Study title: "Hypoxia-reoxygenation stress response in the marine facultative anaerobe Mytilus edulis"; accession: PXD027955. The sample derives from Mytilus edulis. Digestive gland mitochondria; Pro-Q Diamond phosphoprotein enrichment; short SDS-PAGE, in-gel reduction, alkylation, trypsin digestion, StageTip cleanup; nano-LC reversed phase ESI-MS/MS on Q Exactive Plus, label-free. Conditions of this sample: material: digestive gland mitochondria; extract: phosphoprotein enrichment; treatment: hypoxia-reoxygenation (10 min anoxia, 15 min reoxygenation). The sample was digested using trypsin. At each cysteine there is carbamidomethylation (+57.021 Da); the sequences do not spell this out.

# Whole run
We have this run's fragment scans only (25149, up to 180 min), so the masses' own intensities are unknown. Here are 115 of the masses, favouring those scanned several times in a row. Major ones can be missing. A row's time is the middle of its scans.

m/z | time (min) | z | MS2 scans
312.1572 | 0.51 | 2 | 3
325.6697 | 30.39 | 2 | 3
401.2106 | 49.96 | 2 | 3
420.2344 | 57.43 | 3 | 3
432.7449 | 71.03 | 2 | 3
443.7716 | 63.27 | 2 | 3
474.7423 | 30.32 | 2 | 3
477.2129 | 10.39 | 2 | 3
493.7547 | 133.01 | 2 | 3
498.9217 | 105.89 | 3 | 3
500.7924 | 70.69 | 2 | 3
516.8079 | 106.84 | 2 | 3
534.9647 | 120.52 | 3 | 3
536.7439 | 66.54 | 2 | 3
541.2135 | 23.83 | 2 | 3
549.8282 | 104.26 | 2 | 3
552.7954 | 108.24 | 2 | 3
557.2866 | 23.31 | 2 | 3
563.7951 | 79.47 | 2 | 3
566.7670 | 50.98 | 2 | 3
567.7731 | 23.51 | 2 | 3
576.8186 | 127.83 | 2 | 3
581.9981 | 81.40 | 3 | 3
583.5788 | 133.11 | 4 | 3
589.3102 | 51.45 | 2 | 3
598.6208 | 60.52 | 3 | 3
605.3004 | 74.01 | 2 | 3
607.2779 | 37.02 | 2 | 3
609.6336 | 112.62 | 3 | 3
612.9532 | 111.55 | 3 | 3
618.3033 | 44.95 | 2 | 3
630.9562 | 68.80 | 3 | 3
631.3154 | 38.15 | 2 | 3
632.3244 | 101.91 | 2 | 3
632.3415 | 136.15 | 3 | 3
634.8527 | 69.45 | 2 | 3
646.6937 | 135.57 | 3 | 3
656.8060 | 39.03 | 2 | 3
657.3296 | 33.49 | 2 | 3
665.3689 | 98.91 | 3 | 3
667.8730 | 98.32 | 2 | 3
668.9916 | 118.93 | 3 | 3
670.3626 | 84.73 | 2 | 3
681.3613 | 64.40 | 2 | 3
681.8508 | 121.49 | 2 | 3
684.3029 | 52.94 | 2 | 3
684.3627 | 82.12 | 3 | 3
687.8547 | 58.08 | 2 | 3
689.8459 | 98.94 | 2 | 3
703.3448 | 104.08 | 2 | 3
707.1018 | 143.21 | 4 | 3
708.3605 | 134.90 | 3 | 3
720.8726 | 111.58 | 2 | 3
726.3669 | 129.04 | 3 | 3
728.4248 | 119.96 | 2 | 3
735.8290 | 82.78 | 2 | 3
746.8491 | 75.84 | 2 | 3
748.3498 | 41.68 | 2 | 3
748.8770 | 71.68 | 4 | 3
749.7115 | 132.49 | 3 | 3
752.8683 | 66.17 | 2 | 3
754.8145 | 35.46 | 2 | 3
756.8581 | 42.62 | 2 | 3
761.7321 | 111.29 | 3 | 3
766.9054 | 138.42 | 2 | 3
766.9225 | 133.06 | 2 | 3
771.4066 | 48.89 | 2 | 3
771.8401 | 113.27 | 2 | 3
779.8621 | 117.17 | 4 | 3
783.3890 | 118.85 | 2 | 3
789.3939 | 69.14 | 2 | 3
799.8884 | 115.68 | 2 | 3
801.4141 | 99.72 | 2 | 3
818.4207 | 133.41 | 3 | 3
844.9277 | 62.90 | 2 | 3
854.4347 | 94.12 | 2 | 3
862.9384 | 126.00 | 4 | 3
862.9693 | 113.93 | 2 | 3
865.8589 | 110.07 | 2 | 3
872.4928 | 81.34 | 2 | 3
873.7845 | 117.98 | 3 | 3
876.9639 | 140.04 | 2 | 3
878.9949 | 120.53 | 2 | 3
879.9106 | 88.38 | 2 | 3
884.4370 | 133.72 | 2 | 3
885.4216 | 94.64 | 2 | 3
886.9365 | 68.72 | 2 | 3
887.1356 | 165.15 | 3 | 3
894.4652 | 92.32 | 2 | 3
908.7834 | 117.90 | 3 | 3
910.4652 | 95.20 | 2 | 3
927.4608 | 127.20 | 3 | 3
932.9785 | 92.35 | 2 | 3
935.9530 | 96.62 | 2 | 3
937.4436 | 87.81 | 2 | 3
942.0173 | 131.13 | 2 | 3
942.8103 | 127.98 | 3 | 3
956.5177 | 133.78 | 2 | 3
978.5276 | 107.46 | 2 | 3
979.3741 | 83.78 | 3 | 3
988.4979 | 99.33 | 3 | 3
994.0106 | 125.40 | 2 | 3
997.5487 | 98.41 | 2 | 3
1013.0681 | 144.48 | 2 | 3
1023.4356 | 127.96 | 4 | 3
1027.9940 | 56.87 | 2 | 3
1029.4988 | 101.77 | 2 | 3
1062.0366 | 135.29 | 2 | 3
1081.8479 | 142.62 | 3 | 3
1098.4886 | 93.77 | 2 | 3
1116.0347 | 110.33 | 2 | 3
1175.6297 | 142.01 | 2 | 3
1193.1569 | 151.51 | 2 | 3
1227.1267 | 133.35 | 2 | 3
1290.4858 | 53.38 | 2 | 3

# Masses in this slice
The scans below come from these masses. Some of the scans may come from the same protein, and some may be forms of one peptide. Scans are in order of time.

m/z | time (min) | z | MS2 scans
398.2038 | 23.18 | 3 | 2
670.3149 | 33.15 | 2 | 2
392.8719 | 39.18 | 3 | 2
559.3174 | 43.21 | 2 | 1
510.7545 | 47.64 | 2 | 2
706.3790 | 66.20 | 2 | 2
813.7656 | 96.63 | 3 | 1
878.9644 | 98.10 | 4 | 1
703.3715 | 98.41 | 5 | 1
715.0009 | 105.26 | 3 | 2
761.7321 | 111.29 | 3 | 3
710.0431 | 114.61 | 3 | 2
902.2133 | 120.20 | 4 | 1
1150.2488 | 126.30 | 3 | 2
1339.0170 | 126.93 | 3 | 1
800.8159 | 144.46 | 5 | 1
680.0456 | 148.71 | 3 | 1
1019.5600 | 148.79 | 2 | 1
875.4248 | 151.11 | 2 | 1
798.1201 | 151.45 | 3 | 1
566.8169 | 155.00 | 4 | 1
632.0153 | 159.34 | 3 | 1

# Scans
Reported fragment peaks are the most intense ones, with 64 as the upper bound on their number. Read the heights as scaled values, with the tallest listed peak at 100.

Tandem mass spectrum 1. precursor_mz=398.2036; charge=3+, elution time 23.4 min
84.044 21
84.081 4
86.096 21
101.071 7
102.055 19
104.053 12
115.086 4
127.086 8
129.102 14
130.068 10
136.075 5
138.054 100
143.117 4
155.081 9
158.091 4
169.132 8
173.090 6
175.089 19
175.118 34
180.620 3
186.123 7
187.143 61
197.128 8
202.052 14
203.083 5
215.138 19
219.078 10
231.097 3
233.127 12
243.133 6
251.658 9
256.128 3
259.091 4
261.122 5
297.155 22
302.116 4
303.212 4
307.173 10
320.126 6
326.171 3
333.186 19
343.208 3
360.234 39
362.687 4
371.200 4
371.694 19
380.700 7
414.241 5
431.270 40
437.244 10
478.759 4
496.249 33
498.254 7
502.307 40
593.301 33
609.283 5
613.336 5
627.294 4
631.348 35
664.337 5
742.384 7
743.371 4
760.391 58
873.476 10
Leading candidate: AM[Oxidation]TLEEAAGKR (0.99)
Source protein: NAD-dependent epimerase/dehydratase domain-containing protein (MEDL_32712, A0A8S3SEA7)
Assigned peaks: y1 = 175.118; y2 = 303.212; y3 = 360.234; y3^2 = 180.620; y4 = 431.270; y5 = 502.307; y5^2 = 251.658; y6 = 631.348; y7 = 760.391; y7^2 = 380.700; y8 = 873.476; y8^2 = 437.244; b2 = 219.078; b3 = 320.126; y1-17 = 158.091; y3-17 = 343.208; y4-17 = 414.241; y6-18 = 613.336; y6-18^2 = 307.173; y7-18 = 742.384; y7-17 = 743.371; y7-18^2 = 371.694; y9-18^2 = 478.759; b2-64 = 155.081; b3-64 = 256.128; b3-18 = 302.116; b5-64 = 498.254; b6-64 = 627.294; internal GK = 186.123; internal TL-28 = 187.143; internal TL-18 = 197.128; internal TL = 215.138; internal EE-28 = 231.097; internal LE = 243.133; internal EE = 259.091; imm. E-18 = 84.044; imm. K-17 = 84.081; imm. L/I = 86.096; imm. E = 102.055; imm. M = 104.053

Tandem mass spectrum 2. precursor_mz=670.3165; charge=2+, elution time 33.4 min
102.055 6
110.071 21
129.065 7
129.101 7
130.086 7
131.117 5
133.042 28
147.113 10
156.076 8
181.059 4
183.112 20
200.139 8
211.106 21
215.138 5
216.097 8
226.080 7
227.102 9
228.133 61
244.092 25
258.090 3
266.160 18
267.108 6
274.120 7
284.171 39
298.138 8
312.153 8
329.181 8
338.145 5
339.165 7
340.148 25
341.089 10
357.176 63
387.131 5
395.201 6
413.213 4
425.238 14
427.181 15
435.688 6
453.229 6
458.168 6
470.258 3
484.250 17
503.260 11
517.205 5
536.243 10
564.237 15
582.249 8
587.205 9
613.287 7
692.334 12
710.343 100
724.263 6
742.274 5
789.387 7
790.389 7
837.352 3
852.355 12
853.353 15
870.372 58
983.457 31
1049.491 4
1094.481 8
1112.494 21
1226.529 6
Leading candidate: LNELCPEAEHK (0.99)
Source protein: NAD-dependent epimerase/dehydratase domain-containing protein (MEDL_32712, A0A8S3SEA7)
Assigned peaks: y1 = 147.113; y2 = 284.171; y3 = 413.213; y4 = 484.250; y5 = 613.287; y6 = 710.343; y7 = 870.372; y7^2 = 435.688; y8 = 983.457; y9 = 1112.494; y10 = 1226.529; b2 = 228.133; b3 = 357.176; b4 = 470.258; y1-18 = 129.101; y1-17 = 130.086; y2-18 = 266.160; y3-18 = 395.201; y6-18 = 692.334; y7-18 = 852.355; y7-17 = 853.353; y7-17^2 = 427.181; y9-18 = 1094.481; b2-17 = 211.106; b3-18 = 339.165; b3-17 = 340.148; b4-17 = 453.229; a2 = 200.139; a3 = 329.181; internal NE-28 = 216.097; internal NE-18 = 226.080; internal PE = 227.102; internal NE = 244.092; internal CP = 258.090; internal EH = 267.108; internal LC = 274.120; internal PEA = 298.138; internal AEH = 338.145; internal CPE = 387.131; internal CPEA = 458.168; internal NELC = 517.205; internal PEAEH = 564.237; imm. E = 102.055; imm. H = 110.071; imm. C(cam) = 133.042

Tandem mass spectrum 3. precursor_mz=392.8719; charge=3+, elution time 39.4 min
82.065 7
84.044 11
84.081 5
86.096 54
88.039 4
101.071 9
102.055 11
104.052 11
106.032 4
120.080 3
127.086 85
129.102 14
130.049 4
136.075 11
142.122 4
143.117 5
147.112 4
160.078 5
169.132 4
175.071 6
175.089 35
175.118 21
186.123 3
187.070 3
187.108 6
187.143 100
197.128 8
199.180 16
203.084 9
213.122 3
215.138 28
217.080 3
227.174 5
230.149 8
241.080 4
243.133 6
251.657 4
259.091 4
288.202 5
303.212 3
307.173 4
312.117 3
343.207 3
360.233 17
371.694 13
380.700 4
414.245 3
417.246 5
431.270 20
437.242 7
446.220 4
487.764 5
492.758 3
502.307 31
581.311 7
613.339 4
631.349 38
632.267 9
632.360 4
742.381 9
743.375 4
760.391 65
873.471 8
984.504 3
Compared with scan 1, the neutral mass is about 16.00 Da lighter. The peaks in common include scan 1's y4, y5, y5^2, y6, y7, y7^2, y8 and y8^2. Moved by the same mass: scan 1's b2 to 203.084.
Leading candidate: AMTLEEAAGKR (0.99)
Source protein: NAD-dependent epimerase/dehydratase domain-containing protein (MEDL_32712, A0A8S3SEA7)
Assigned peaks: y1 = 175.118; y2 = 303.212; y3 = 360.233; y4 = 431.270; y5 = 502.307; y5^2 = 251.657; y6 = 631.349; y7 = 760.391; y7^2 = 380.700; y8 = 873.471; y8^2 = 437.242; y9^2 = 487.764; b2 = 203.084; y3-17 = 343.207; y4-17 = 414.245; y6-18 = 613.339; y6-18^2 = 307.173; y7-18 = 742.381; y7-18^2 = 371.694; a2 = 175.089; internal GK = 186.123; internal TL-28 = 187.143; internal TL-18 = 197.128; internal TL = 215.138; internal EE-18 = 241.080; internal LE = 243.133; internal EE = 259.091; imm. E-18 = 84.044; imm. K-17 = 84.081; imm. L/I = 86.096; imm. E = 102.055; imm. M = 104.052

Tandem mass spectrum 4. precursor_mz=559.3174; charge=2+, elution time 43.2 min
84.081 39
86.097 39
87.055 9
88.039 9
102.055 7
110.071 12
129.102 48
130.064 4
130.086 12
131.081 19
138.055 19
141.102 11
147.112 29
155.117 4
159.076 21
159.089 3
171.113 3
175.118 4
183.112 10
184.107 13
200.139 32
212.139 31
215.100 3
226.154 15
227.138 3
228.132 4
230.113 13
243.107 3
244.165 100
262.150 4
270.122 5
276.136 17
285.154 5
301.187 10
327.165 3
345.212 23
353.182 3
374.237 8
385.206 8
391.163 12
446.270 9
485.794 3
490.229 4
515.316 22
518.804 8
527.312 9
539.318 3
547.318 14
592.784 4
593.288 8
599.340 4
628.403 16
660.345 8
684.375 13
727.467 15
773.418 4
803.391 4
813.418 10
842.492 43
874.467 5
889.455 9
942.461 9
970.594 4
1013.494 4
Leading candidate: M[Oxidation]KDVLGITPK (0.99)
Source protein: NAD-dependent epimerase/dehydratase domain-containing protein (MEDL_32712, A0A8S3SEA7)
Assigned peaks: y1 = 147.112; y2 = 244.165; y3 = 345.212; y5 = 515.316; y6 = 628.403; y7 = 727.467; y8 = 842.492; y9 = 970.594; y9^2 = 485.794; b2 = 276.136; b3 = 391.163; b4 = 490.229; b7 = 773.418; b8 = 874.467; y1-18 = 129.102; y1-17 = 130.086; y2-18 = 226.154; y2-17 = 227.138; b2-64 = 212.139; b3-64 = 327.165; b5-64 = 539.318; internal LG = 171.113; internal DV = 215.100; internal DVLG = 385.206; imm. K-17 = 84.081; imm. L/I = 86.097; imm. D = 88.039

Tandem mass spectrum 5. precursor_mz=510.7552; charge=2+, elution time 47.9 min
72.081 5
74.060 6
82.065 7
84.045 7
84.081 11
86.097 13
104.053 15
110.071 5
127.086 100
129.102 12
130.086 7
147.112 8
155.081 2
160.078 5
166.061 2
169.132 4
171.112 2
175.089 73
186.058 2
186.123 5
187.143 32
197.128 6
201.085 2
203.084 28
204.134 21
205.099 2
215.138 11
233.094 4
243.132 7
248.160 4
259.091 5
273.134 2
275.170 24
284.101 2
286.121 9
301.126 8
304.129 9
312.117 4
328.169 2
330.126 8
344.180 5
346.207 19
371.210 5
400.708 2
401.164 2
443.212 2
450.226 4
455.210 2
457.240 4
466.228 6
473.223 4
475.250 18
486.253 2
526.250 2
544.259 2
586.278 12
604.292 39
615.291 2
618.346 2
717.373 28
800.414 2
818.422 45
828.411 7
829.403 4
Compared with scan 3, the neutral mass is about 156.10 Da lighter. Shared peaks include scan 3's b2. Shifted by that mass: scan 3's y2 to 147.112 (y1 here), y3 to 204.134 (y2 here), y4 to 275.170 (y3 here), y5 to 346.207 (y4 here), y6 to 475.250 (y5 here).
Leading candidate: AMTLEEAAGK (0.99)
Source protein: NAD-dependent epimerase/dehydratase domain-containing protein (MEDL_32712, A0A8S3SEA7)
Assigned peaks: y1 = 147.112; y2 = 204.134; y3 = 275.170; y4 = 346.207; y5 = 475.250; y6 = 604.292; y7 = 717.373; y8 = 818.422; b2 = 203.084; b3 = 304.129; y1-18 = 129.102; y1-17 = 130.086; y2-18 = 186.123; y5-18 = 457.240; y6-18 = 586.278; y8-18 = 800.414; y8-18^2 = 400.708; y9-18^2 = 466.228; b3-18 = 286.121; a2 = 175.089; internal TL-28 = 187.143; internal TL-18 = 197.128; internal EA = 201.085; internal MT-28 = 205.099; internal TL = 215.138; internal MT = 233.094; internal LE = 243.132; internal EE = 259.091; internal EEA-18 = 312.117; internal EEA = 330.126; internal TLE = 344.180; internal EEAA = 401.164; internal LEEA = 443.212; internal TLEE = 473.223; imm. T = 74.060; imm. E-18 = 84.045; imm. K-17 = 84.081; imm. L/I = 86.097; imm. M = 104.053

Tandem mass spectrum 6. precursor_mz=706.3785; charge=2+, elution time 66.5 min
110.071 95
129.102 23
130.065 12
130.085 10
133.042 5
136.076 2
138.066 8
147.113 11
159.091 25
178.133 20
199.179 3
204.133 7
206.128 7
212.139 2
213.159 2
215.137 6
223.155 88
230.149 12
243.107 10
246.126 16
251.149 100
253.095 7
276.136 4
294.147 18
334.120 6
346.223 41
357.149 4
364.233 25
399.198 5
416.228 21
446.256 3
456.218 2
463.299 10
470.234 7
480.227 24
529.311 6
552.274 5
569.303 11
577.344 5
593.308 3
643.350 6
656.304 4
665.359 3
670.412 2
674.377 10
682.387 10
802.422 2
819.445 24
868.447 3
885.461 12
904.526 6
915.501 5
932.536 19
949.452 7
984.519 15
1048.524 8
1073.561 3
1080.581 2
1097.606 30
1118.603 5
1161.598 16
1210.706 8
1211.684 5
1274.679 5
Leading candidate: HLIVNQNIWM[Oxidation]K (0.99)
Source protein: NAD-dependent epimerase/dehydratase domain-containing protein (MEDL_32712, A0A8S3SEA7)
Assigned peaks: y1 = 147.113; y2 = 294.147; y3 = 480.227; y4 = 593.308; y7 = 949.452; y8 = 1048.524; y9 = 1161.598; y10 = 1274.679; b2 = 251.149; b3 = 364.233; b4 = 463.299; b5 = 577.344; b7 = 819.445; b8 = 932.536; b9 = 1118.603; y1-18 = 129.102; y1-17 = 130.085; y2-64 = 230.149; y2-18 = 276.136; y3-64 = 416.228; y4-64 = 529.311; y5-64 = 643.350; y7-64 = 885.461; y8-64 = 984.519; y9-64 = 1097.606; b3-18 = 346.223; b7-17 = 802.422; b8-17 = 915.501; a2 = 223.155; prec-64^2 = 674.377; internal IV = 213.159; internal NQ = 243.107; internal WM[Oxidation] = 334.120; internal NQN = 357.149; internal VNQN = 456.218; internal NQNI = 470.234; imm. H = 110.071; imm. W = 159.091

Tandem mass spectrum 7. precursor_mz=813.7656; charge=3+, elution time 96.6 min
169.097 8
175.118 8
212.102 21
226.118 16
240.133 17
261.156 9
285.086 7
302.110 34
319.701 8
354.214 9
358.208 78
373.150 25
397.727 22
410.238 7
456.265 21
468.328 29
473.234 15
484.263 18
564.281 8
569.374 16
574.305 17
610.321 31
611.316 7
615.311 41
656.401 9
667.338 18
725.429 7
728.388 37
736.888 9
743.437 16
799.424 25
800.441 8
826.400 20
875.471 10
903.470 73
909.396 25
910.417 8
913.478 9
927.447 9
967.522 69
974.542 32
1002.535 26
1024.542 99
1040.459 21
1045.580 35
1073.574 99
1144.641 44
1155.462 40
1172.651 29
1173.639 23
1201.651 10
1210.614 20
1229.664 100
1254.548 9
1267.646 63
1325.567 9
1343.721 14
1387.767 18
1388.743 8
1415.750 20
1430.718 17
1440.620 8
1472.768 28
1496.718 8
Leading candidate: RVVITSSCVAVGWGPAALAADPNK (0.99)
Source protein: NAD-dependent epimerase/dehydratase domain-containing protein (MEDL_32712, A0A8S3SEA7)
Assigned peaks: y2 = 261.156; y3 = 358.208; y4 = 473.234; y6 = 615.311; y7 = 728.388; y8 = 799.424; y10 = 967.522; y10^2 = 484.263; y11 = 1024.542; y12 = 1210.614; y13 = 1267.646; b4 = 468.328; b5 = 569.374; b6 = 656.401; b7 = 743.437; b8 = 903.470; b9 = 1002.535; b10 = 1073.574; b11 = 1172.651; b12 = 1229.664; b13 = 1415.750; b14 = 1472.768; b14^2 = 736.888; y19-17^2 = 927.447; b6-18^2 = 319.701; b7-18 = 725.429; a8 = 875.471; a9 = 974.542; a10 = 1045.580; internal PA = 169.097; internal PN = 212.102; internal GPA = 226.118; internal PAA = 240.133

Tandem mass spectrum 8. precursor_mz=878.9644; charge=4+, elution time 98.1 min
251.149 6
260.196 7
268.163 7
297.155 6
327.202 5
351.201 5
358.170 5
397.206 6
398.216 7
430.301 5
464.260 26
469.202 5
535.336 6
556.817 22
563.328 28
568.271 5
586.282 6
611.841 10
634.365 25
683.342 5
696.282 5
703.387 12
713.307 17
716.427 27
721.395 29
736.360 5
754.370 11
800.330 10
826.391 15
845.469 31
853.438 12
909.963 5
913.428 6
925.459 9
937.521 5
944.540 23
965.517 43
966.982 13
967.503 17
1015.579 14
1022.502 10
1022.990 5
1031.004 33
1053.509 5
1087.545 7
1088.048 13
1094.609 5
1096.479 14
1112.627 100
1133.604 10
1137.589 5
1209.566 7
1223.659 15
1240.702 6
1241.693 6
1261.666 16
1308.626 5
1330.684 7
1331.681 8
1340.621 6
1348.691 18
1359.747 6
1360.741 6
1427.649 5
Leading candidate: NVIHVASPFPAQSPKDENEIVQPAVEGTQAVLK (0.99)
Source protein: NAD-dependent epimerase/dehydratase domain-containing protein (MEDL_32712, A0A8S3SEA7)
Assigned peaks: y2 = 260.196; y4 = 430.301; y7 = 716.427; y8 = 845.469; y9 = 944.540; y10 = 1015.579; y11 = 1112.627; y11^2 = 556.817; b3 = 327.202; b4 = 464.260; b5 = 563.328; b6 = 634.365; b7 = 721.395; b9 = 965.517; b11 = 1133.604; b12 = 1261.666; b13 = 1348.691; b19^2 = 1031.004; b20^2 = 1087.545; y11-18 = 1094.609; y12-17 = 1223.659; y12-18^2 = 611.841; b7-18 = 703.387; b13-18 = 1330.684; b13-17 = 1331.681; a5 = 535.336; a9 = 937.521; internal IH = 251.149; internal PAV = 268.163; internal PAQ = 297.155; internal GTQA = 358.170; internal PAVE = 397.206; internal PKDENE = 713.307; b20^2 M+1 = 1088.048

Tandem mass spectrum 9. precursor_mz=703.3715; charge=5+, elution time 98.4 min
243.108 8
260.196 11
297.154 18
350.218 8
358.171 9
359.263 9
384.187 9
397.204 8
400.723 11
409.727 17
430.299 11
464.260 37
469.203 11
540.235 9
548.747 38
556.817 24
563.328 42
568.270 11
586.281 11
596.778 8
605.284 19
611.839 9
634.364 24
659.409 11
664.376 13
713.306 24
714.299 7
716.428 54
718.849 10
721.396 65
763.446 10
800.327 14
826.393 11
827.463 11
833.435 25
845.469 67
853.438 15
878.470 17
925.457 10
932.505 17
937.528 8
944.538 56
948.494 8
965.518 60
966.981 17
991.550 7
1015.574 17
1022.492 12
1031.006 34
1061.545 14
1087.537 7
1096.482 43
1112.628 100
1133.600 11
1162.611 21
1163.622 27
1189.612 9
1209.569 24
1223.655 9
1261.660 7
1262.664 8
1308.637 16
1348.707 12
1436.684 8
Same neutral mass as scan 8, in a different charge state and at about the same time. The peaks in common include that scan's y2, y4, y7, y8, y9, y10, y11 and y11^2.
Leading candidate: NVIHVASPFPAQSPKDENEIVQPAVEGTQAVLK (0.99)
Source protein: NAD-dependent epimerase/dehydratase domain-containing protein (MEDL_32712, A0A8S3SEA7)
Assigned peaks: y2 = 260.196; y3 = 359.263; y4 = 430.299; y6 = 659.409; y7 = 716.428; y8 = 845.469; y9 = 944.538; y10 = 1015.574; y11 = 1112.628; y11^2 = 556.817; b4 = 464.260; b5 = 563.328; b6 = 634.364; b7 = 721.396; b8^2 = 409.727; b9 = 965.518; b11 = 1133.600; b12 = 1261.660; b13 = 1348.707; b19^2 = 1031.006; b20^2 = 1087.537; y8-18 = 827.463; y12-17 = 1223.655; y12-18^2 = 611.839; b8-18^2 = 400.723; b9-17 = 948.494; b19-17^2 = 1022.492; a9 = 937.528; internal PAQ = 297.154; internal VIH = 350.218; internal GTQA = 358.171; internal PAQS = 384.187; internal PAVE = 397.204; internal PKDENE = 713.306; b12 M+1 = 1262.664

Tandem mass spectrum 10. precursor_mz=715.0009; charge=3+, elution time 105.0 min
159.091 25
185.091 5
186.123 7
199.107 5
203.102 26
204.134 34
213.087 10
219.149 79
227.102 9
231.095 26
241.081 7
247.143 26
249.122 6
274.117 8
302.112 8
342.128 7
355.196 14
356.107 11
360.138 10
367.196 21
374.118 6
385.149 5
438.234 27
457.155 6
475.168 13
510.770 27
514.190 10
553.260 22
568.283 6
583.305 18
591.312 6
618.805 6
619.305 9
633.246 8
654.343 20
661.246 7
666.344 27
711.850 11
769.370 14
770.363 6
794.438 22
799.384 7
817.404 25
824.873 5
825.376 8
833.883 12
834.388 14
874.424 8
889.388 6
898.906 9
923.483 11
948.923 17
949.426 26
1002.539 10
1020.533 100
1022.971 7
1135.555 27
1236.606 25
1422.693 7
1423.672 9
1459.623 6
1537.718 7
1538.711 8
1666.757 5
Leading candidate: VFTEEDWTDPEKLDAYGK (0.99)
Source protein: NAD-dependent epimerase/dehydratase domain-containing protein (MEDL_32712, A0A8S3SEA7)
Assigned peaks: y2 = 204.134; y3 = 367.196; y4 = 438.234; y5 = 553.260; y6 = 666.344; y7 = 794.438; y8 = 923.483; y9 = 1020.533; y9^2 = 510.770; y10 = 1135.555; y10^2 = 568.283; y11 = 1236.606; y11^2 = 618.805; y12 = 1422.693; y12^2 = 711.850; y13 = 1537.718; y14 = 1666.757; y14^2 = 833.883; y16^2 = 948.923; b2 = 247.143; y2-18 = 186.123; y14-18^2 = 824.873; y14-17^2 = 825.376; b12-18 = 1459.623; a2 = 219.149; internal DP-28 = 185.091; internal PE-28 = 199.107; internal TE-28 = 203.102; internal DP = 213.087; internal PE = 227.102; internal TE = 231.095; internal FT = 249.122; internal DW-28 = 274.117; internal DW = 302.112; internal DPE = 342.128; internal PEK = 355.196; internal EED-18 = 356.107; internal TEE = 360.138; internal EED = 374.118; internal TEED = 475.168; internal PEKLD = 583.305; internal PEKLDA = 654.343; imm. W = 159.091; y14^2 M+1 = 834.388; y16^2 M+1 = 949.426; y13 M+1 = 1538.711

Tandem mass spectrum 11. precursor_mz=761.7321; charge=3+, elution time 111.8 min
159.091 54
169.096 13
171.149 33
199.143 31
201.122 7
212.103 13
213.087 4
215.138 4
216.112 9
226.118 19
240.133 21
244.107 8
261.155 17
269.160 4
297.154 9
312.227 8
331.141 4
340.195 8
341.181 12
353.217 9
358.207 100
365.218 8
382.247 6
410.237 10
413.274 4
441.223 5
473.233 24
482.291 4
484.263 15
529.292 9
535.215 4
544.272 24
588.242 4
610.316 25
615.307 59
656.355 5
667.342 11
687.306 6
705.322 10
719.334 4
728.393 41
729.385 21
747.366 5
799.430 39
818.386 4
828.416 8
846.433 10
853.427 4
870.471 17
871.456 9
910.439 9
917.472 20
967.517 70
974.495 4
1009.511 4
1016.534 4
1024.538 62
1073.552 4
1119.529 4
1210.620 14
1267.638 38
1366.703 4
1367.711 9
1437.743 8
Relative to scan 7, this peptide measures about 156.10 Da lighter. Recurring here: that scan's y6, y7, y8, y10, y10^2, y11, y12 and y13. Shifted by that mass: that scan's b4 to 312.227 (b3 here), b5 to 413.274 (b4 here), b8 to 747.366 (b7 here), b9 to 846.433 (b8 here), b10 to 917.472 (b9 here).
Leading candidate: VVITSSCVAVGWGPAALAADPNK (0.99)
Source protein: NAD-dependent epimerase/dehydratase domain-containing protein (MEDL_32712, A0A8S3SEA7)
Assigned peaks: y2 = 261.155; y3 = 358.207; y4 = 473.233; y5 = 544.272; y6 = 615.307; y7 = 728.393; y8 = 799.430; y9 = 870.471; y10 = 967.517; y10^2 = 484.263; y11 = 1024.538; y12 = 1210.620; y13 = 1267.638; y14 = 1366.703; y15 = 1437.743; b2 = 199.143; b3 = 312.227; b4 = 413.274; b7 = 747.366; b8 = 846.433; b9 = 917.472; b10 = 1016.534; b11 = 1073.552; y3-18 = 340.195; y3-17 = 341.181; b5-18 = 482.291; a2 = 171.149; internal PA = 169.096; internal PN = 212.103; internal DP = 213.087; internal IT = 215.138; internal GW-28 = 216.112; internal GPA = 226.118; internal PAA = 240.133; internal GW = 244.107; internal GPAA = 297.154; internal CVA = 331.141; internal PAAL = 353.217; imm. W = 159.091

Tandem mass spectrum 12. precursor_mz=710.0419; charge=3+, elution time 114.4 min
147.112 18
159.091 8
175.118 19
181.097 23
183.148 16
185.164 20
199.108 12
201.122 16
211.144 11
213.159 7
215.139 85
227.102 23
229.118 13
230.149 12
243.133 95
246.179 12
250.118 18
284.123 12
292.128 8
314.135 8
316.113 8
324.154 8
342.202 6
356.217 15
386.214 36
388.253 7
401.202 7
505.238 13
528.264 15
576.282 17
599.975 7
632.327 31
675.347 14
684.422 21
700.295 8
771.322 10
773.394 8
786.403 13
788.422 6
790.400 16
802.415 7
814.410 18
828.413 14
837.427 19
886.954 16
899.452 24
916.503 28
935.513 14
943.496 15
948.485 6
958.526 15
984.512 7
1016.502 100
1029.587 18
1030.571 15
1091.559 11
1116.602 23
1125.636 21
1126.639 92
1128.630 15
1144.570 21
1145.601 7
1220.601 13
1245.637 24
Leading candidate: LEIVEADLTKPESWEAAVK (0.99)
Source protein: NAD-dependent epimerase/dehydratase domain-containing protein (MEDL_32712, A0A8S3SEA7)
Assigned peaks: y1 = 147.112; y2 = 246.179; y4 = 388.253; y7 = 790.400; y9 = 1016.502; y11 = 1245.637; y15^2 = 837.427; y16^2 = 886.954; y17^2 = 943.496; b2 = 243.133; b3 = 356.217; b9 = 984.512; y7-17 = 773.394; y15-18^2 = 828.413; a2 = 215.139; internal PES = 314.135; internal EAD = 316.113; internal EIV = 342.202; internal ADLT = 401.202; internal PESWEA = 700.295; imm. W = 159.091

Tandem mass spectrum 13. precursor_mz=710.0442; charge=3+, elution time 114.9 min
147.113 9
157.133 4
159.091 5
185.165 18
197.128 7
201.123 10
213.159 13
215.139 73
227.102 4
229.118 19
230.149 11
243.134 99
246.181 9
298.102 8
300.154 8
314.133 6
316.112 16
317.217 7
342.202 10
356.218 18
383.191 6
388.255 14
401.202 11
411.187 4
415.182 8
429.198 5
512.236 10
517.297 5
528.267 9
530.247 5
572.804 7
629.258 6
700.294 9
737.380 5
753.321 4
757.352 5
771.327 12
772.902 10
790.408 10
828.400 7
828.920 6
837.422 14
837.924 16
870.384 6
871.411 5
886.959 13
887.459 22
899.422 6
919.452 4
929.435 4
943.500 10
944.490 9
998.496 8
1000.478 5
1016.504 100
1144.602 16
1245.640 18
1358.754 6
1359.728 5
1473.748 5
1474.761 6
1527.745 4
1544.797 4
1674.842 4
The same precursor as scan 12. Shared peaks include that scan's y2, y4, y7, y9, y11, y15^2, y16^2 and y17^2.
Leading candidate: LEIVEADLTKPESWEAAVK (0.99)
Source protein: NAD-dependent epimerase/dehydratase domain-containing protein (MEDL_32712, A0A8S3SEA7)
Assigned peaks: y1 = 147.113; y2 = 246.181; y3 = 317.217; y4 = 388.255; y5 = 517.297; y7 = 790.408; y8 = 919.452; y9 = 1016.504; y10 = 1144.602; y10^2 = 572.804; y11 = 1245.640; y13 = 1473.748; y13^2 = 737.380; y14 = 1544.797; y14^2 = 772.902; y15^2 = 837.422; y16^2 = 886.959; y17^2 = 943.500; b2 = 243.134; b3 = 356.218; y9-18 = 998.496; a2 = 215.139; internal IV-28 = 185.165; internal VE-28 = 201.123; internal IV = 213.159; internal PE = 227.102; internal VE = 229.118; internal TK = 230.149; internal EAD-18 = 298.102; internal VEA = 300.154; internal PES = 314.133; internal EAD = 316.112; internal EIV = 342.202; internal ADLT = 401.202; internal VEAD = 415.182; internal EADL = 429.198; internal PESWE = 629.258; internal PESWEA = 700.294; imm. W = 159.091; y15^2 M+1 = 837.924; y16^2 M+1 = 887.459; y13 M+1 = 1474.761

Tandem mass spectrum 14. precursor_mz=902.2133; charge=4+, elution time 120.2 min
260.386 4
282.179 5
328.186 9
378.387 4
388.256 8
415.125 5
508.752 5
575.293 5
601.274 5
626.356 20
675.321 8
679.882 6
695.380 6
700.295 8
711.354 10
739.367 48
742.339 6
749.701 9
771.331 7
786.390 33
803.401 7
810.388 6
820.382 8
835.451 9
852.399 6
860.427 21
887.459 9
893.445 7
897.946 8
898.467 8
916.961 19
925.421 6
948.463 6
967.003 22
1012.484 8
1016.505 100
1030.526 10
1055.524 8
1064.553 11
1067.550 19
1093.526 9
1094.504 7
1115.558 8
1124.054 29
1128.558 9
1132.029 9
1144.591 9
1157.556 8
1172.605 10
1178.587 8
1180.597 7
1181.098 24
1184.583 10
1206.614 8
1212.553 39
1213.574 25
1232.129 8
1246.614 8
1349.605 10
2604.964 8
Leading candidate: RLNELCPEAEHKLEIVEADLTKPESWEAAVK selected as M+1 (0.90)
Source protein: NAD-dependent epimerase/dehydratase domain-containing protein (MEDL_32712, A0A8S3SEA7)
Assigned peaks: y4 = 388.256; y9 = 1016.505; y9^2 = 508.752; y10 = 1144.591; y12^2 = 679.882; y19^2 = 1064.553; b5 = 626.356; b6 = 786.390; b8 = 1012.484; b10 = 1212.553; b11 = 1349.605; b11^2 = 675.321; b12^2 = 739.367; b14^2 = 860.427; b15^2 = 916.961; b18^3 = 711.354; b19^2 = 1124.054; b19^3 = 749.701; b20^2 = 1180.597; b19-17^2 = 1115.558; internal PESWEA = 700.295; b20^2 M+1 = 1181.098

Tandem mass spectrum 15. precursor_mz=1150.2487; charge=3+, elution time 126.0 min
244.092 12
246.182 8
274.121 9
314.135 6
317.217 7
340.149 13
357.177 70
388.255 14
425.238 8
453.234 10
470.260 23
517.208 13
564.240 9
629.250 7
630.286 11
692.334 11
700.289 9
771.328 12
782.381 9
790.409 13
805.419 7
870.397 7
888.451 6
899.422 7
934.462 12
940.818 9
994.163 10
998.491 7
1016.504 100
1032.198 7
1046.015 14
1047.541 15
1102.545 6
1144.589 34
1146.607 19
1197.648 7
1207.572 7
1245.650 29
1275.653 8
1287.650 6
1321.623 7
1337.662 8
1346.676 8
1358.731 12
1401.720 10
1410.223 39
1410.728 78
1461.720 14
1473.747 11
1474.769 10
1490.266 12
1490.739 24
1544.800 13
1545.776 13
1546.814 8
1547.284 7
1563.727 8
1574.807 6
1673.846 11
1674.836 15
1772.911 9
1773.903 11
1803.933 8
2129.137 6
Relative to scan 13, this peptide measures about 1320.61 Da heavier. The peaks in common include scan 13's y3, y4, y7, y9, y10, y11, y13 and y14. Moved by the same mass: that scan's b2 to 1563.727 (b13 here).
Leading candidate: LNELCPEAEHKLEIVEADLTKPESWEAAVK (0.99)
Source protein: NAD-dependent epimerase/dehydratase domain-containing protein (MEDL_32712, A0A8S3SEA7)
Assigned peaks: y2 = 246.182; y3 = 317.217; y4 = 388.255; y7 = 790.409; y9 = 1016.504; y10 = 1144.589; y11 = 1245.650; y12 = 1358.731; y13 = 1473.747; y14 = 1544.800; y15 = 1673.846; y16 = 1772.911; y25^2 = 1410.223; y26^2 = 1490.266; b3 = 357.177; b4 = 470.260; b5 = 630.286; b11 = 1321.623; b13 = 1563.727; b13^2 = 782.381; b15^2 = 888.451; b18^2 = 1046.015; b19^2 = 1102.545; y9-18 = 998.491; y25-17^2 = 1401.720; b3-17 = 340.149; b4-17 = 453.234; internal NE = 244.092; internal LC = 274.121; internal PES = 314.135; internal NELC = 517.208; internal PEAEH = 564.240; internal PEAEHK = 692.334; internal PESWEA = 700.289; y25^2 M+1 = 1410.728; y15 M+1 = 1674.836; y16 M+1 = 1773.903

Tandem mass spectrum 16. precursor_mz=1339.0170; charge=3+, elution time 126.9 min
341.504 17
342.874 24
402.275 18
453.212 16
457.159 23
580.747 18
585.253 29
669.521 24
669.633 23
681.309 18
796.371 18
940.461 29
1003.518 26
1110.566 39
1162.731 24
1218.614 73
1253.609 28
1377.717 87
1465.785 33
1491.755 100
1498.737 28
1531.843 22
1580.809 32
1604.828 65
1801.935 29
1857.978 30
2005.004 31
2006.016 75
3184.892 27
Leading candidate: ELPDEDKIELAVINPAYVM[Oxidation]GPVIN[Deamidated]GSQCTSLEIVKR (0.30); or ELPDEDKIELAVIN[Deamidated]PAYVM[Oxidation]GPVINGSQCTSLEIVKR (0.10)
Source protein: NAD-dependent epimerase/dehydratase domain-containing protein (MEDL_32712, A0A8S3SEA7), if the peptide is right
Assigned peaks (best match): y3 = 402.275; y12 = 1377.717; y16 = 1801.935; y18 = 2006.016; y18^2 = 1003.518; y22^2 = 1218.614; b8 = 940.461; b11 = 1253.609; b13 = 1465.785; internal PDED = 457.159; internal PDEDK = 585.253

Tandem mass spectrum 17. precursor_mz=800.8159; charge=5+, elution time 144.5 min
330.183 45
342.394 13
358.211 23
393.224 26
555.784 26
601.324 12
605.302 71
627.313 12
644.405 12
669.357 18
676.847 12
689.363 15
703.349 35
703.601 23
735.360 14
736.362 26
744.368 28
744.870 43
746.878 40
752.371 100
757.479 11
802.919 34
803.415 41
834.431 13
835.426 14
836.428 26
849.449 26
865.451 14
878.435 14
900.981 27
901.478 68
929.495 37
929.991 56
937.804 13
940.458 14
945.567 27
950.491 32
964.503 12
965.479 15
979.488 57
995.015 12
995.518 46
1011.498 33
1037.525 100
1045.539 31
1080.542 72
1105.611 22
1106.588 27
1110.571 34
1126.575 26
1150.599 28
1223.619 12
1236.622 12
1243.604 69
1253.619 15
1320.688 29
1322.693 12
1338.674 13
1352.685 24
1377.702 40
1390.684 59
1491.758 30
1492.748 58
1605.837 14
Leading candidate: ELPDEDKIELAVINPAYVMGPVIN[Deamidated]GSQCTSLEIVKR selected as M+1 (0.90)
Source protein: NAD-dependent epimerase/dehydratase domain-containing protein (MEDL_32712, A0A8S3SEA7)
Assigned peaks: y5 = 644.405; y6 = 757.479; y8 = 945.567; y9 = 1105.611; y11 = 1320.688; y12 = 1377.702; y12^2 = 689.363; y13 = 1492.748; y13^2 = 746.878; y14 = 1605.837; y14^2 = 803.415; y16^2 = 901.478; y16^3 = 601.324; y17^2 = 929.991; y18^2 = 995.518; y20^2 = 1126.575; b8 = 940.458; b11 = 1253.619; b11^2 = 627.313; b12 = 1352.685; b12^2 = 676.847; b11-17 = 1236.622; b16-18^2 = 865.451

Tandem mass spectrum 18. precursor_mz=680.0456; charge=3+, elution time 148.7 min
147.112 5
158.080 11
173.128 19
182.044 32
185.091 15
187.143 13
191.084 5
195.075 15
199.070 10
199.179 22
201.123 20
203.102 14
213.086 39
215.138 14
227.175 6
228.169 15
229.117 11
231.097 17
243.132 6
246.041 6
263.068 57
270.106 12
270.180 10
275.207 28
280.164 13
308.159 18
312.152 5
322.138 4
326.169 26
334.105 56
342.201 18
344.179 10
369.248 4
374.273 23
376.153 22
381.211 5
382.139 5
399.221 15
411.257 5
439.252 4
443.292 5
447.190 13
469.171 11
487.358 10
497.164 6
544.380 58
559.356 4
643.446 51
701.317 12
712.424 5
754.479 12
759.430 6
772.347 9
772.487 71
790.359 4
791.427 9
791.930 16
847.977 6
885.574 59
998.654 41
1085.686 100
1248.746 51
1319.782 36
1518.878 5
Leading candidate: ETLIDM[Oxidation]AYSLIEVGLVKK (0.99)
Source protein: NAD-dependent epimerase/dehydratase domain-containing protein (MEDL_32712, A0A8S3SEA7)
Assigned peaks: y1 = 147.112; y2 = 275.207; y3 = 374.273; y4 = 487.358; y5 = 544.380; y6 = 643.446; y7 = 772.487; y8 = 885.574; y8^2 = 443.292; y9 = 998.654; y10 = 1085.686; y11 = 1248.746; y12 = 1319.782; y14^2 = 791.427; y15^2 = 847.977; b2 = 231.097; b3 = 344.179; b7 = 790.359; y7-18 = 754.479; y14-64^2 = 759.430; b2-18 = 213.086; b3-18 = 326.169; b4-18 = 439.252; b6-18 = 701.317; b7-18 = 772.347; a2 = 203.102; internal SL-28 = 173.128; internal TL-28 = 187.143; internal LI-28 = 199.179; internal SL = 201.123; internal TL = 215.138; internal LI = 227.175; internal VK = 228.169; internal ID = 229.117; internal IE = 243.132; internal DM[Oxidation] = 263.068; internal VGL = 270.180; internal AYS = 322.138; internal DM[Oxidation]A = 334.105; internal LID = 342.201; internal VGLV = 369.248; internal IDM[Oxidation] = 376.153; internal M[Oxidation]AY = 382.139; internal IEVG = 399.221; internal IDM[Oxidation]A = 447.190; internal M[Oxidation]AYS = 469.171; internal DM[Oxidation]AY = 497.164; y14^2 M+1 = 791.930

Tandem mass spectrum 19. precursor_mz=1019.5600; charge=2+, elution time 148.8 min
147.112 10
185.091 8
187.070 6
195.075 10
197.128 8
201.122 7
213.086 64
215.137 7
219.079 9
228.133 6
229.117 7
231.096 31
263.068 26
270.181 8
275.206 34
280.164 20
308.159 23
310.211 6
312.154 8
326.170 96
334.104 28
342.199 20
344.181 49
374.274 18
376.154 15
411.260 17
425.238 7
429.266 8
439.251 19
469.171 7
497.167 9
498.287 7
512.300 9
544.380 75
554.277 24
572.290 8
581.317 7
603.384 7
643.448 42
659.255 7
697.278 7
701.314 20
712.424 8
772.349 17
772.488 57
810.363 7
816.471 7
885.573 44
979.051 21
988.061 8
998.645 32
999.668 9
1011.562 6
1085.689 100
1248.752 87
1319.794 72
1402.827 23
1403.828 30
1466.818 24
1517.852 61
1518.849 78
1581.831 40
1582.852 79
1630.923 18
Same neutral mass as scan 18, in a different charge state and at about the same time. The peaks in common include scan 18's y5, y6, y7, y8, y9, y10, y11 and y12.
Leading candidate: ETLIDM[Oxidation]AYSLIEVGLVKK (0.99)
Source protein: NAD-dependent epimerase/dehydratase domain-containing protein (MEDL_32712, A0A8S3SEA7)
Assigned peaks: y1 = 147.112; y2 = 275.206; y3 = 374.274; y5 = 544.380; y6 = 643.448; y7 = 772.488; y8 = 885.573; y9 = 998.645; y10 = 1085.689; y11 = 1248.752; y12 = 1319.794; y13 = 1466.818; y14 = 1581.831; b2 = 231.096; b3 = 344.181; b5 = 572.290; y13-64 = 1402.827; y14-64 = 1517.852; y15-64 = 1630.923; b2-18 = 213.086; b3-18 = 326.170; b4-18 = 439.251; b5-18 = 554.277; b6-18 = 701.314; b7-18 = 772.349; internal TL-18 = 197.128; internal SL = 201.122; internal TL = 215.137; internal M[Oxidation]A = 219.079; internal ID = 229.117; internal DM[Oxidation] = 263.068; internal VGL = 270.181; internal DM[Oxidation]A = 334.104; internal LID = 342.199; internal IDM[Oxidation] = 376.154; internal M[Oxidation]AYS = 469.171; internal DM[Oxidation]AY = 497.167; y13-64 M+1 = 1403.828; y14-64 M+1 = 1518.849

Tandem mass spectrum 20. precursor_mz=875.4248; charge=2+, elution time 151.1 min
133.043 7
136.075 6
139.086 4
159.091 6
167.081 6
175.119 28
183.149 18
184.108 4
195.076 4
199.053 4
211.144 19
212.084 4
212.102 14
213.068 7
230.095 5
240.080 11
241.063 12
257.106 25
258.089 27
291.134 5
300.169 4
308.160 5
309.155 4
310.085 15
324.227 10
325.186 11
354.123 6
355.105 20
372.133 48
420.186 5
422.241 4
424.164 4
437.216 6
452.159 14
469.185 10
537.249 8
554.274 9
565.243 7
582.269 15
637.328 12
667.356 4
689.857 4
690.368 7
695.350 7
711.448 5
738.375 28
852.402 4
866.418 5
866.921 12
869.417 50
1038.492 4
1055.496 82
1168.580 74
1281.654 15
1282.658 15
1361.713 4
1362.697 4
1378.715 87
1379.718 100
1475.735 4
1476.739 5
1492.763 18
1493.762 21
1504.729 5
Leading candidate: CPNPILWMTSLFDR (0.99)
Source protein: NAD-dependent epimerase/dehydratase domain-containing protein (MEDL_32712, A0A8S3SEA7)
Assigned peaks: y1 = 175.119; y3 = 437.216; y5 = 637.328; y6 = 738.375; y7 = 869.417; y8 = 1055.496; y9 = 1168.580; y10 = 1281.654; y11 = 1378.715; y11^2 = 689.857; y12 = 1492.763; b2 = 258.089; b3 = 372.133; b4 = 469.185; b5 = 582.269; b6 = 695.350; y3-17 = 420.186; y12-17 = 1475.735; b2-18 = 240.080; b3-18 = 354.123; b3-17 = 355.105; b4-17 = 452.159; b5-17 = 565.243; a1 = 133.043; a2 = 230.095; a5 = 554.274; a6 = 667.356; prec-18^2 = 866.418; internal PI-28 = 183.149; internal PN-28 = 184.108; internal PI = 211.144; internal PN = 212.102; internal LW = 300.169; internal PNP = 309.155; internal PIL = 324.227; internal NPI = 325.186; internal PNPI = 422.241; imm. W = 159.091; y10 M+1 = 1282.658; y11 M+1 = 1379.718; y12-17 M+1 = 1476.739; y12 M+1 = 1493.762

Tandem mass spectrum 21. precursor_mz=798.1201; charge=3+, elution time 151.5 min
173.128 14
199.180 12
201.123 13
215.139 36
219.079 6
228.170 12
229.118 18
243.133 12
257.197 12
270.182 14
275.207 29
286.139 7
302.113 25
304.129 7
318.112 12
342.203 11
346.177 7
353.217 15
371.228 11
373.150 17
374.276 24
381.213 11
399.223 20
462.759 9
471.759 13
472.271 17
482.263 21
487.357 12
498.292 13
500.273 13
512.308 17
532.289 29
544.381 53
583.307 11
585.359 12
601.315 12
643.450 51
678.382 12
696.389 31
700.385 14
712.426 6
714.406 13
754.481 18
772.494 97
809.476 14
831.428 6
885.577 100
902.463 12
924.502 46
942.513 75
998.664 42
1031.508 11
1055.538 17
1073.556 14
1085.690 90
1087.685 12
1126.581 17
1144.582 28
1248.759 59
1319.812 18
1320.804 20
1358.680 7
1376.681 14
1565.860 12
Relative to scan 18, the neutral mass is about 354.22 Da heavier. The peaks in common include that scan's y4, y5, y6, y7, y8, y9, y10 and y11. Moved by the same mass: that scan's b7 to 1144.582 (b10 here).
Leading candidate: EIKETLIDMAYSLIEVGLVKK (0.99)
Source protein: NAD-dependent epimerase/dehydratase domain-containing protein (MEDL_32712, A0A8S3SEA7)
Assigned peaks: y2 = 275.207; y3 = 374.276; y4 = 487.357; y5 = 544.381; y6 = 643.450; y7 = 772.494; y8 = 885.577; y9 = 998.664; y10 = 1085.690; y11 = 1248.759; y14 = 1565.860; b2 = 243.133; b3 = 371.228; b4 = 500.273; b5 = 601.315; b6 = 714.406; b8 = 942.513; b8^2 = 471.759; b9 = 1073.556; b10 = 1144.582; y2-18 = 257.197; y7-18 = 754.481; b3-18 = 353.217; b4-18 = 482.263; b5-18 = 583.307; b6-18 = 696.389; b7-18 = 809.476; b8-18 = 924.502; b8-18^2 = 462.759; b9-18 = 1055.538; b10-18 = 1126.581; b12-18 = 1376.681; a2 = 215.139; internal SL-28 = 173.128; internal SL = 201.123; internal VK = 228.170; internal ID = 229.118; internal VGL = 270.182; internal EVG = 286.139; internal DMA = 318.112; internal LID = 342.203; internal IEVG = 399.223

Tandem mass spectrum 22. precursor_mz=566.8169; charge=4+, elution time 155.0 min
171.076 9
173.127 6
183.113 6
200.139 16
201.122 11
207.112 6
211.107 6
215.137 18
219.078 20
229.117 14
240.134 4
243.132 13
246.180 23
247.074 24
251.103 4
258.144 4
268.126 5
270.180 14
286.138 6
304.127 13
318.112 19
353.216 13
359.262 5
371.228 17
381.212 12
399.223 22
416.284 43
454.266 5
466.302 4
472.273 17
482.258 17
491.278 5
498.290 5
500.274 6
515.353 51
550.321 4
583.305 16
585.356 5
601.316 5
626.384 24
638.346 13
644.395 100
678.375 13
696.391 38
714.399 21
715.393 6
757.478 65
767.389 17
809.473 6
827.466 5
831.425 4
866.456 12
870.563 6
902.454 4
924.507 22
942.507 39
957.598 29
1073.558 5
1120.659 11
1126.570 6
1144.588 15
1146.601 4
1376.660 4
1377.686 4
Against scan 21, this peptide measures about 128.10 Da lighter. Recurring here: scan 21's b2, b3, b4, b5, b6, b8, b9 and b10. Shifted by that mass: that scan's y3 to 246.180 (y2 here), y4 to 359.262 (y3 here), y5 to 416.284 (y4 here), y6 to 515.353 (y5 here), y7 to 644.395 (y6 here).
Leading candidate: EIKETLIDMAYSLIEVGLVK (0.99)
Source protein: NAD-dependent epimerase/dehydratase domain-containing protein (MEDL_32712, A0A8S3SEA7)
Assigned peaks: y2 = 246.180; y3 = 359.262; y4 = 416.284; y5 = 515.353; y6 = 644.395; y7 = 757.478; y8 = 870.563; y9 = 957.598; y10 = 1120.659; b2 = 243.132; b3 = 371.228; b4 = 500.274; b5 = 601.316; b6 = 714.399; b8 = 942.507; b9 = 1073.558; b10 = 1144.588; y6-18 = 626.384; b3-18 = 353.216; b4-18 = 482.258; b5-18 = 583.305; b6-18 = 696.391; b7-18 = 809.473; b8-18 = 924.507; b10-18 = 1126.570; b12-18 = 1376.660; a2 = 215.137; a4 = 472.273; internal SL-28 = 173.127; internal SL-18 = 183.113; internal SL = 201.122; internal DM-28 = 219.078; internal ID = 229.117; internal KE-18 = 240.134; internal DM = 247.074; internal YS = 251.103; internal KE = 258.144; internal EVG-18 = 268.126; internal VGL = 270.180; internal EVG = 286.138; internal DMA = 318.112; internal IEVG = 399.223

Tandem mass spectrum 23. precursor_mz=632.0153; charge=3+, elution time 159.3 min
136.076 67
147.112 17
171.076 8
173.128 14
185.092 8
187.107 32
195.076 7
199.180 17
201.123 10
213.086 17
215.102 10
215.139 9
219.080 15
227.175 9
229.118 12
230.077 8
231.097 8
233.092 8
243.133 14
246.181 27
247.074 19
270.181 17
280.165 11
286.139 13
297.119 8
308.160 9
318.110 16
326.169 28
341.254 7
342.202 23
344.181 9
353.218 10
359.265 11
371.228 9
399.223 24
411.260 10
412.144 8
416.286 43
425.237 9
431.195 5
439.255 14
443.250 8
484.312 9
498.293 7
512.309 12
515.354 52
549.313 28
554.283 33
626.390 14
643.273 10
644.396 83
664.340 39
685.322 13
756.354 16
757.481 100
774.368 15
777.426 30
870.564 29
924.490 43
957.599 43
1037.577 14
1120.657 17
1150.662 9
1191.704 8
Against scan 22, this peptide measures about 370.21 Da lighter. Shared peaks include that scan's y3, y4, y5, y6, y7, y8, y9 and y10. Shifted by that mass: that scan's b5 to 231.097 (b2 here), b6 to 344.181 (b3 here), b10 to 774.368 (b7 here).
Leading candidate: ETLIDMAYSLIEVGLVK (0.99)
Source protein: NAD-dependent epimerase/dehydratase domain-containing protein (MEDL_32712, A0A8S3SEA7)
Assigned peaks: y1 = 147.112; y2 = 246.181; y3 = 359.265; y4 = 416.286; y5 = 515.354; y6 = 644.396; y7 = 757.481; y8 = 870.564; y9 = 957.599; y10 = 1120.657; y11 = 1191.704; b2 = 231.097; b3 = 344.181; b7 = 774.368; y3-18 = 341.254; y6-18 = 626.390; b2-18 = 213.086; b3-18 = 326.169; b4-18 = 439.255; b5-18 = 554.283; b6-18 = 685.322; b7-18 = 756.354; internal SL-28 = 173.128; internal LI-28 = 199.180; internal SL = 201.123; internal TL = 215.139; internal DM-28 = 219.080; internal LI = 227.175; internal ID = 229.118; internal IE = 243.133; internal DM = 247.074; internal VGL = 270.181; internal EVG = 286.139; internal DMA = 318.110; internal LID = 342.202; internal IEVG = 399.223; internal IDMA = 431.195; internal TLID = 443.250; imm. Y = 136.076
Likely also present: DVEGQDVLLFIDNIFR (3+), giving b2 = 215.102; y4 = 549.313; y5 = 664.340; y6 = 777.426; y7 = 924.490; y8 = 1037.577; y9 = 1150.662

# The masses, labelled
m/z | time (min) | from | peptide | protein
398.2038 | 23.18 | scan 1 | AM[Oxidation]TLEEAAGKR | NAD-dependent epimerase/dehydratase domain-containing protein (A0A8S3SEA7)
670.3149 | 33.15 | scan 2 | LNELCPEAEHK | NAD-dependent epimerase/dehydratase domain-containing protein (A0A8S3SEA7)
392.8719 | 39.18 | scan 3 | AMTLEEAAGKR | NAD-dependent epimerase/dehydratase domain-containing protein (A0A8S3SEA7)
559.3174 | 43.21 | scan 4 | M[Oxidation]KDVLGITPK | NAD-dependent epimerase/dehydratase domain-containing protein (A0A8S3SEA7)
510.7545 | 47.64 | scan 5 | AMTLEEAAGK | NAD-dependent epimerase/dehydratase domain-containing protein (A0A8S3SEA7)
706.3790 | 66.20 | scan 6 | HLIVNQNIWM[Oxidation]K | NAD-dependent epimerase/dehydratase domain-containing protein (A0A8S3SEA7)
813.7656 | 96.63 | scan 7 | RVVITSSCVAVGWGPAALAADPNK | NAD-dependent epimerase/dehydratase domain-containing protein (A0A8S3SEA7)
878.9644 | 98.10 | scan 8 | NVIHVASPFPAQSPKDENEIVQPAVEGTQAVLK | NAD-dependent epimerase/dehydratase domain-containing protein (A0A8S3SEA7)
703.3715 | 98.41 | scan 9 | NVIHVASPFPAQSPKDENEIVQPAVEGTQAVLK | NAD-dependent epimerase/dehydratase domain-containing protein (A0A8S3SEA7)
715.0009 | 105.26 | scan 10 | VFTEEDWTDPEKLDAYGK | NAD-dependent epimerase/dehydratase domain-containing protein (A0A8S3SEA7)
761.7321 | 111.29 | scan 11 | VVITSSCVAVGWGPAALAADPNK | NAD-dependent epimerase/dehydratase domain-containing protein (A0A8S3SEA7)
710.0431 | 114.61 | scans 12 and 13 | LEIVEADLTKPESWEAAVK | NAD-dependent epimerase/dehydratase domain-containing protein (A0A8S3SEA7)
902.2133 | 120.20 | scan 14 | RLNELCPEAEHKLEIVEADLTKPESWEAAVK selected as M+1 | NAD-dependent epimerase/dehydratase domain-containing protein (A0A8S3SEA7)
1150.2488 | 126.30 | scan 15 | LNELCPEAEHKLEIVEADLTKPESWEAAVK | NAD-dependent epimerase/dehydratase domain-containing protein (A0A8S3SEA7)
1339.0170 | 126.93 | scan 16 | ELPDEDKIELAVINPAYVM[Oxidation]GPVIN[Deamidated]GSQCTSLEIVKR (only a guess) | NAD-dependent epimerase/dehydratase domain-containing protein (A0A8S3SEA7), if the peptide is right
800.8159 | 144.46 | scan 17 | ELPDEDKIELAVINPAYVMGPVIN[Deamidated]GSQCTSLEIVKR selected as M+1 | NAD-dependent epimerase/dehydratase domain-containing protein (A0A8S3SEA7)
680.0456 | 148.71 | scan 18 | ETLIDM[Oxidation]AYSLIEVGLVKK | NAD-dependent epimerase/dehydratase domain-containing protein (A0A8S3SEA7)
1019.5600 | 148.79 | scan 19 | ETLIDM[Oxidation]AYSLIEVGLVKK | NAD-dependent epimerase/dehydratase domain-containing protein (A0A8S3SEA7)
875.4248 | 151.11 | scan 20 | CPNPILWMTSLFDR | NAD-dependent epimerase/dehydratase domain-containing protein (A0A8S3SEA7)
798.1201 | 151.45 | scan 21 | EIKETLIDMAYSLIEVGLVKK | NAD-dependent epimerase/dehydratase domain-containing protein (A0A8S3SEA7)
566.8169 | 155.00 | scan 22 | EIKETLIDMAYSLIEVGLVK | NAD-dependent epimerase/dehydratase domain-containing protein (A0A8S3SEA7)
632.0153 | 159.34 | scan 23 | ETLIDMAYSLIEVGLVK | NAD-dependent epimerase/dehydratase domain-containing protein (A0A8S3SEA7)

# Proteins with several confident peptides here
- Scans 1, 2, 3, 4, 5, 6, 7, 8, 9, 10, 11, 12, 13, 14, 15, 17, 18, 19, 20, 21, 22 and 23: 18 peptides of NAD-dependent epimerase/dehydratase domain-containing protein (MEDL_32712, A0A8S3SEA7). These scans cover residues 49-79, 83-115, 125-166, 181-216, 245-266, 288-301 and 321-351 of its 450 residues. Scan 16 may belong here too.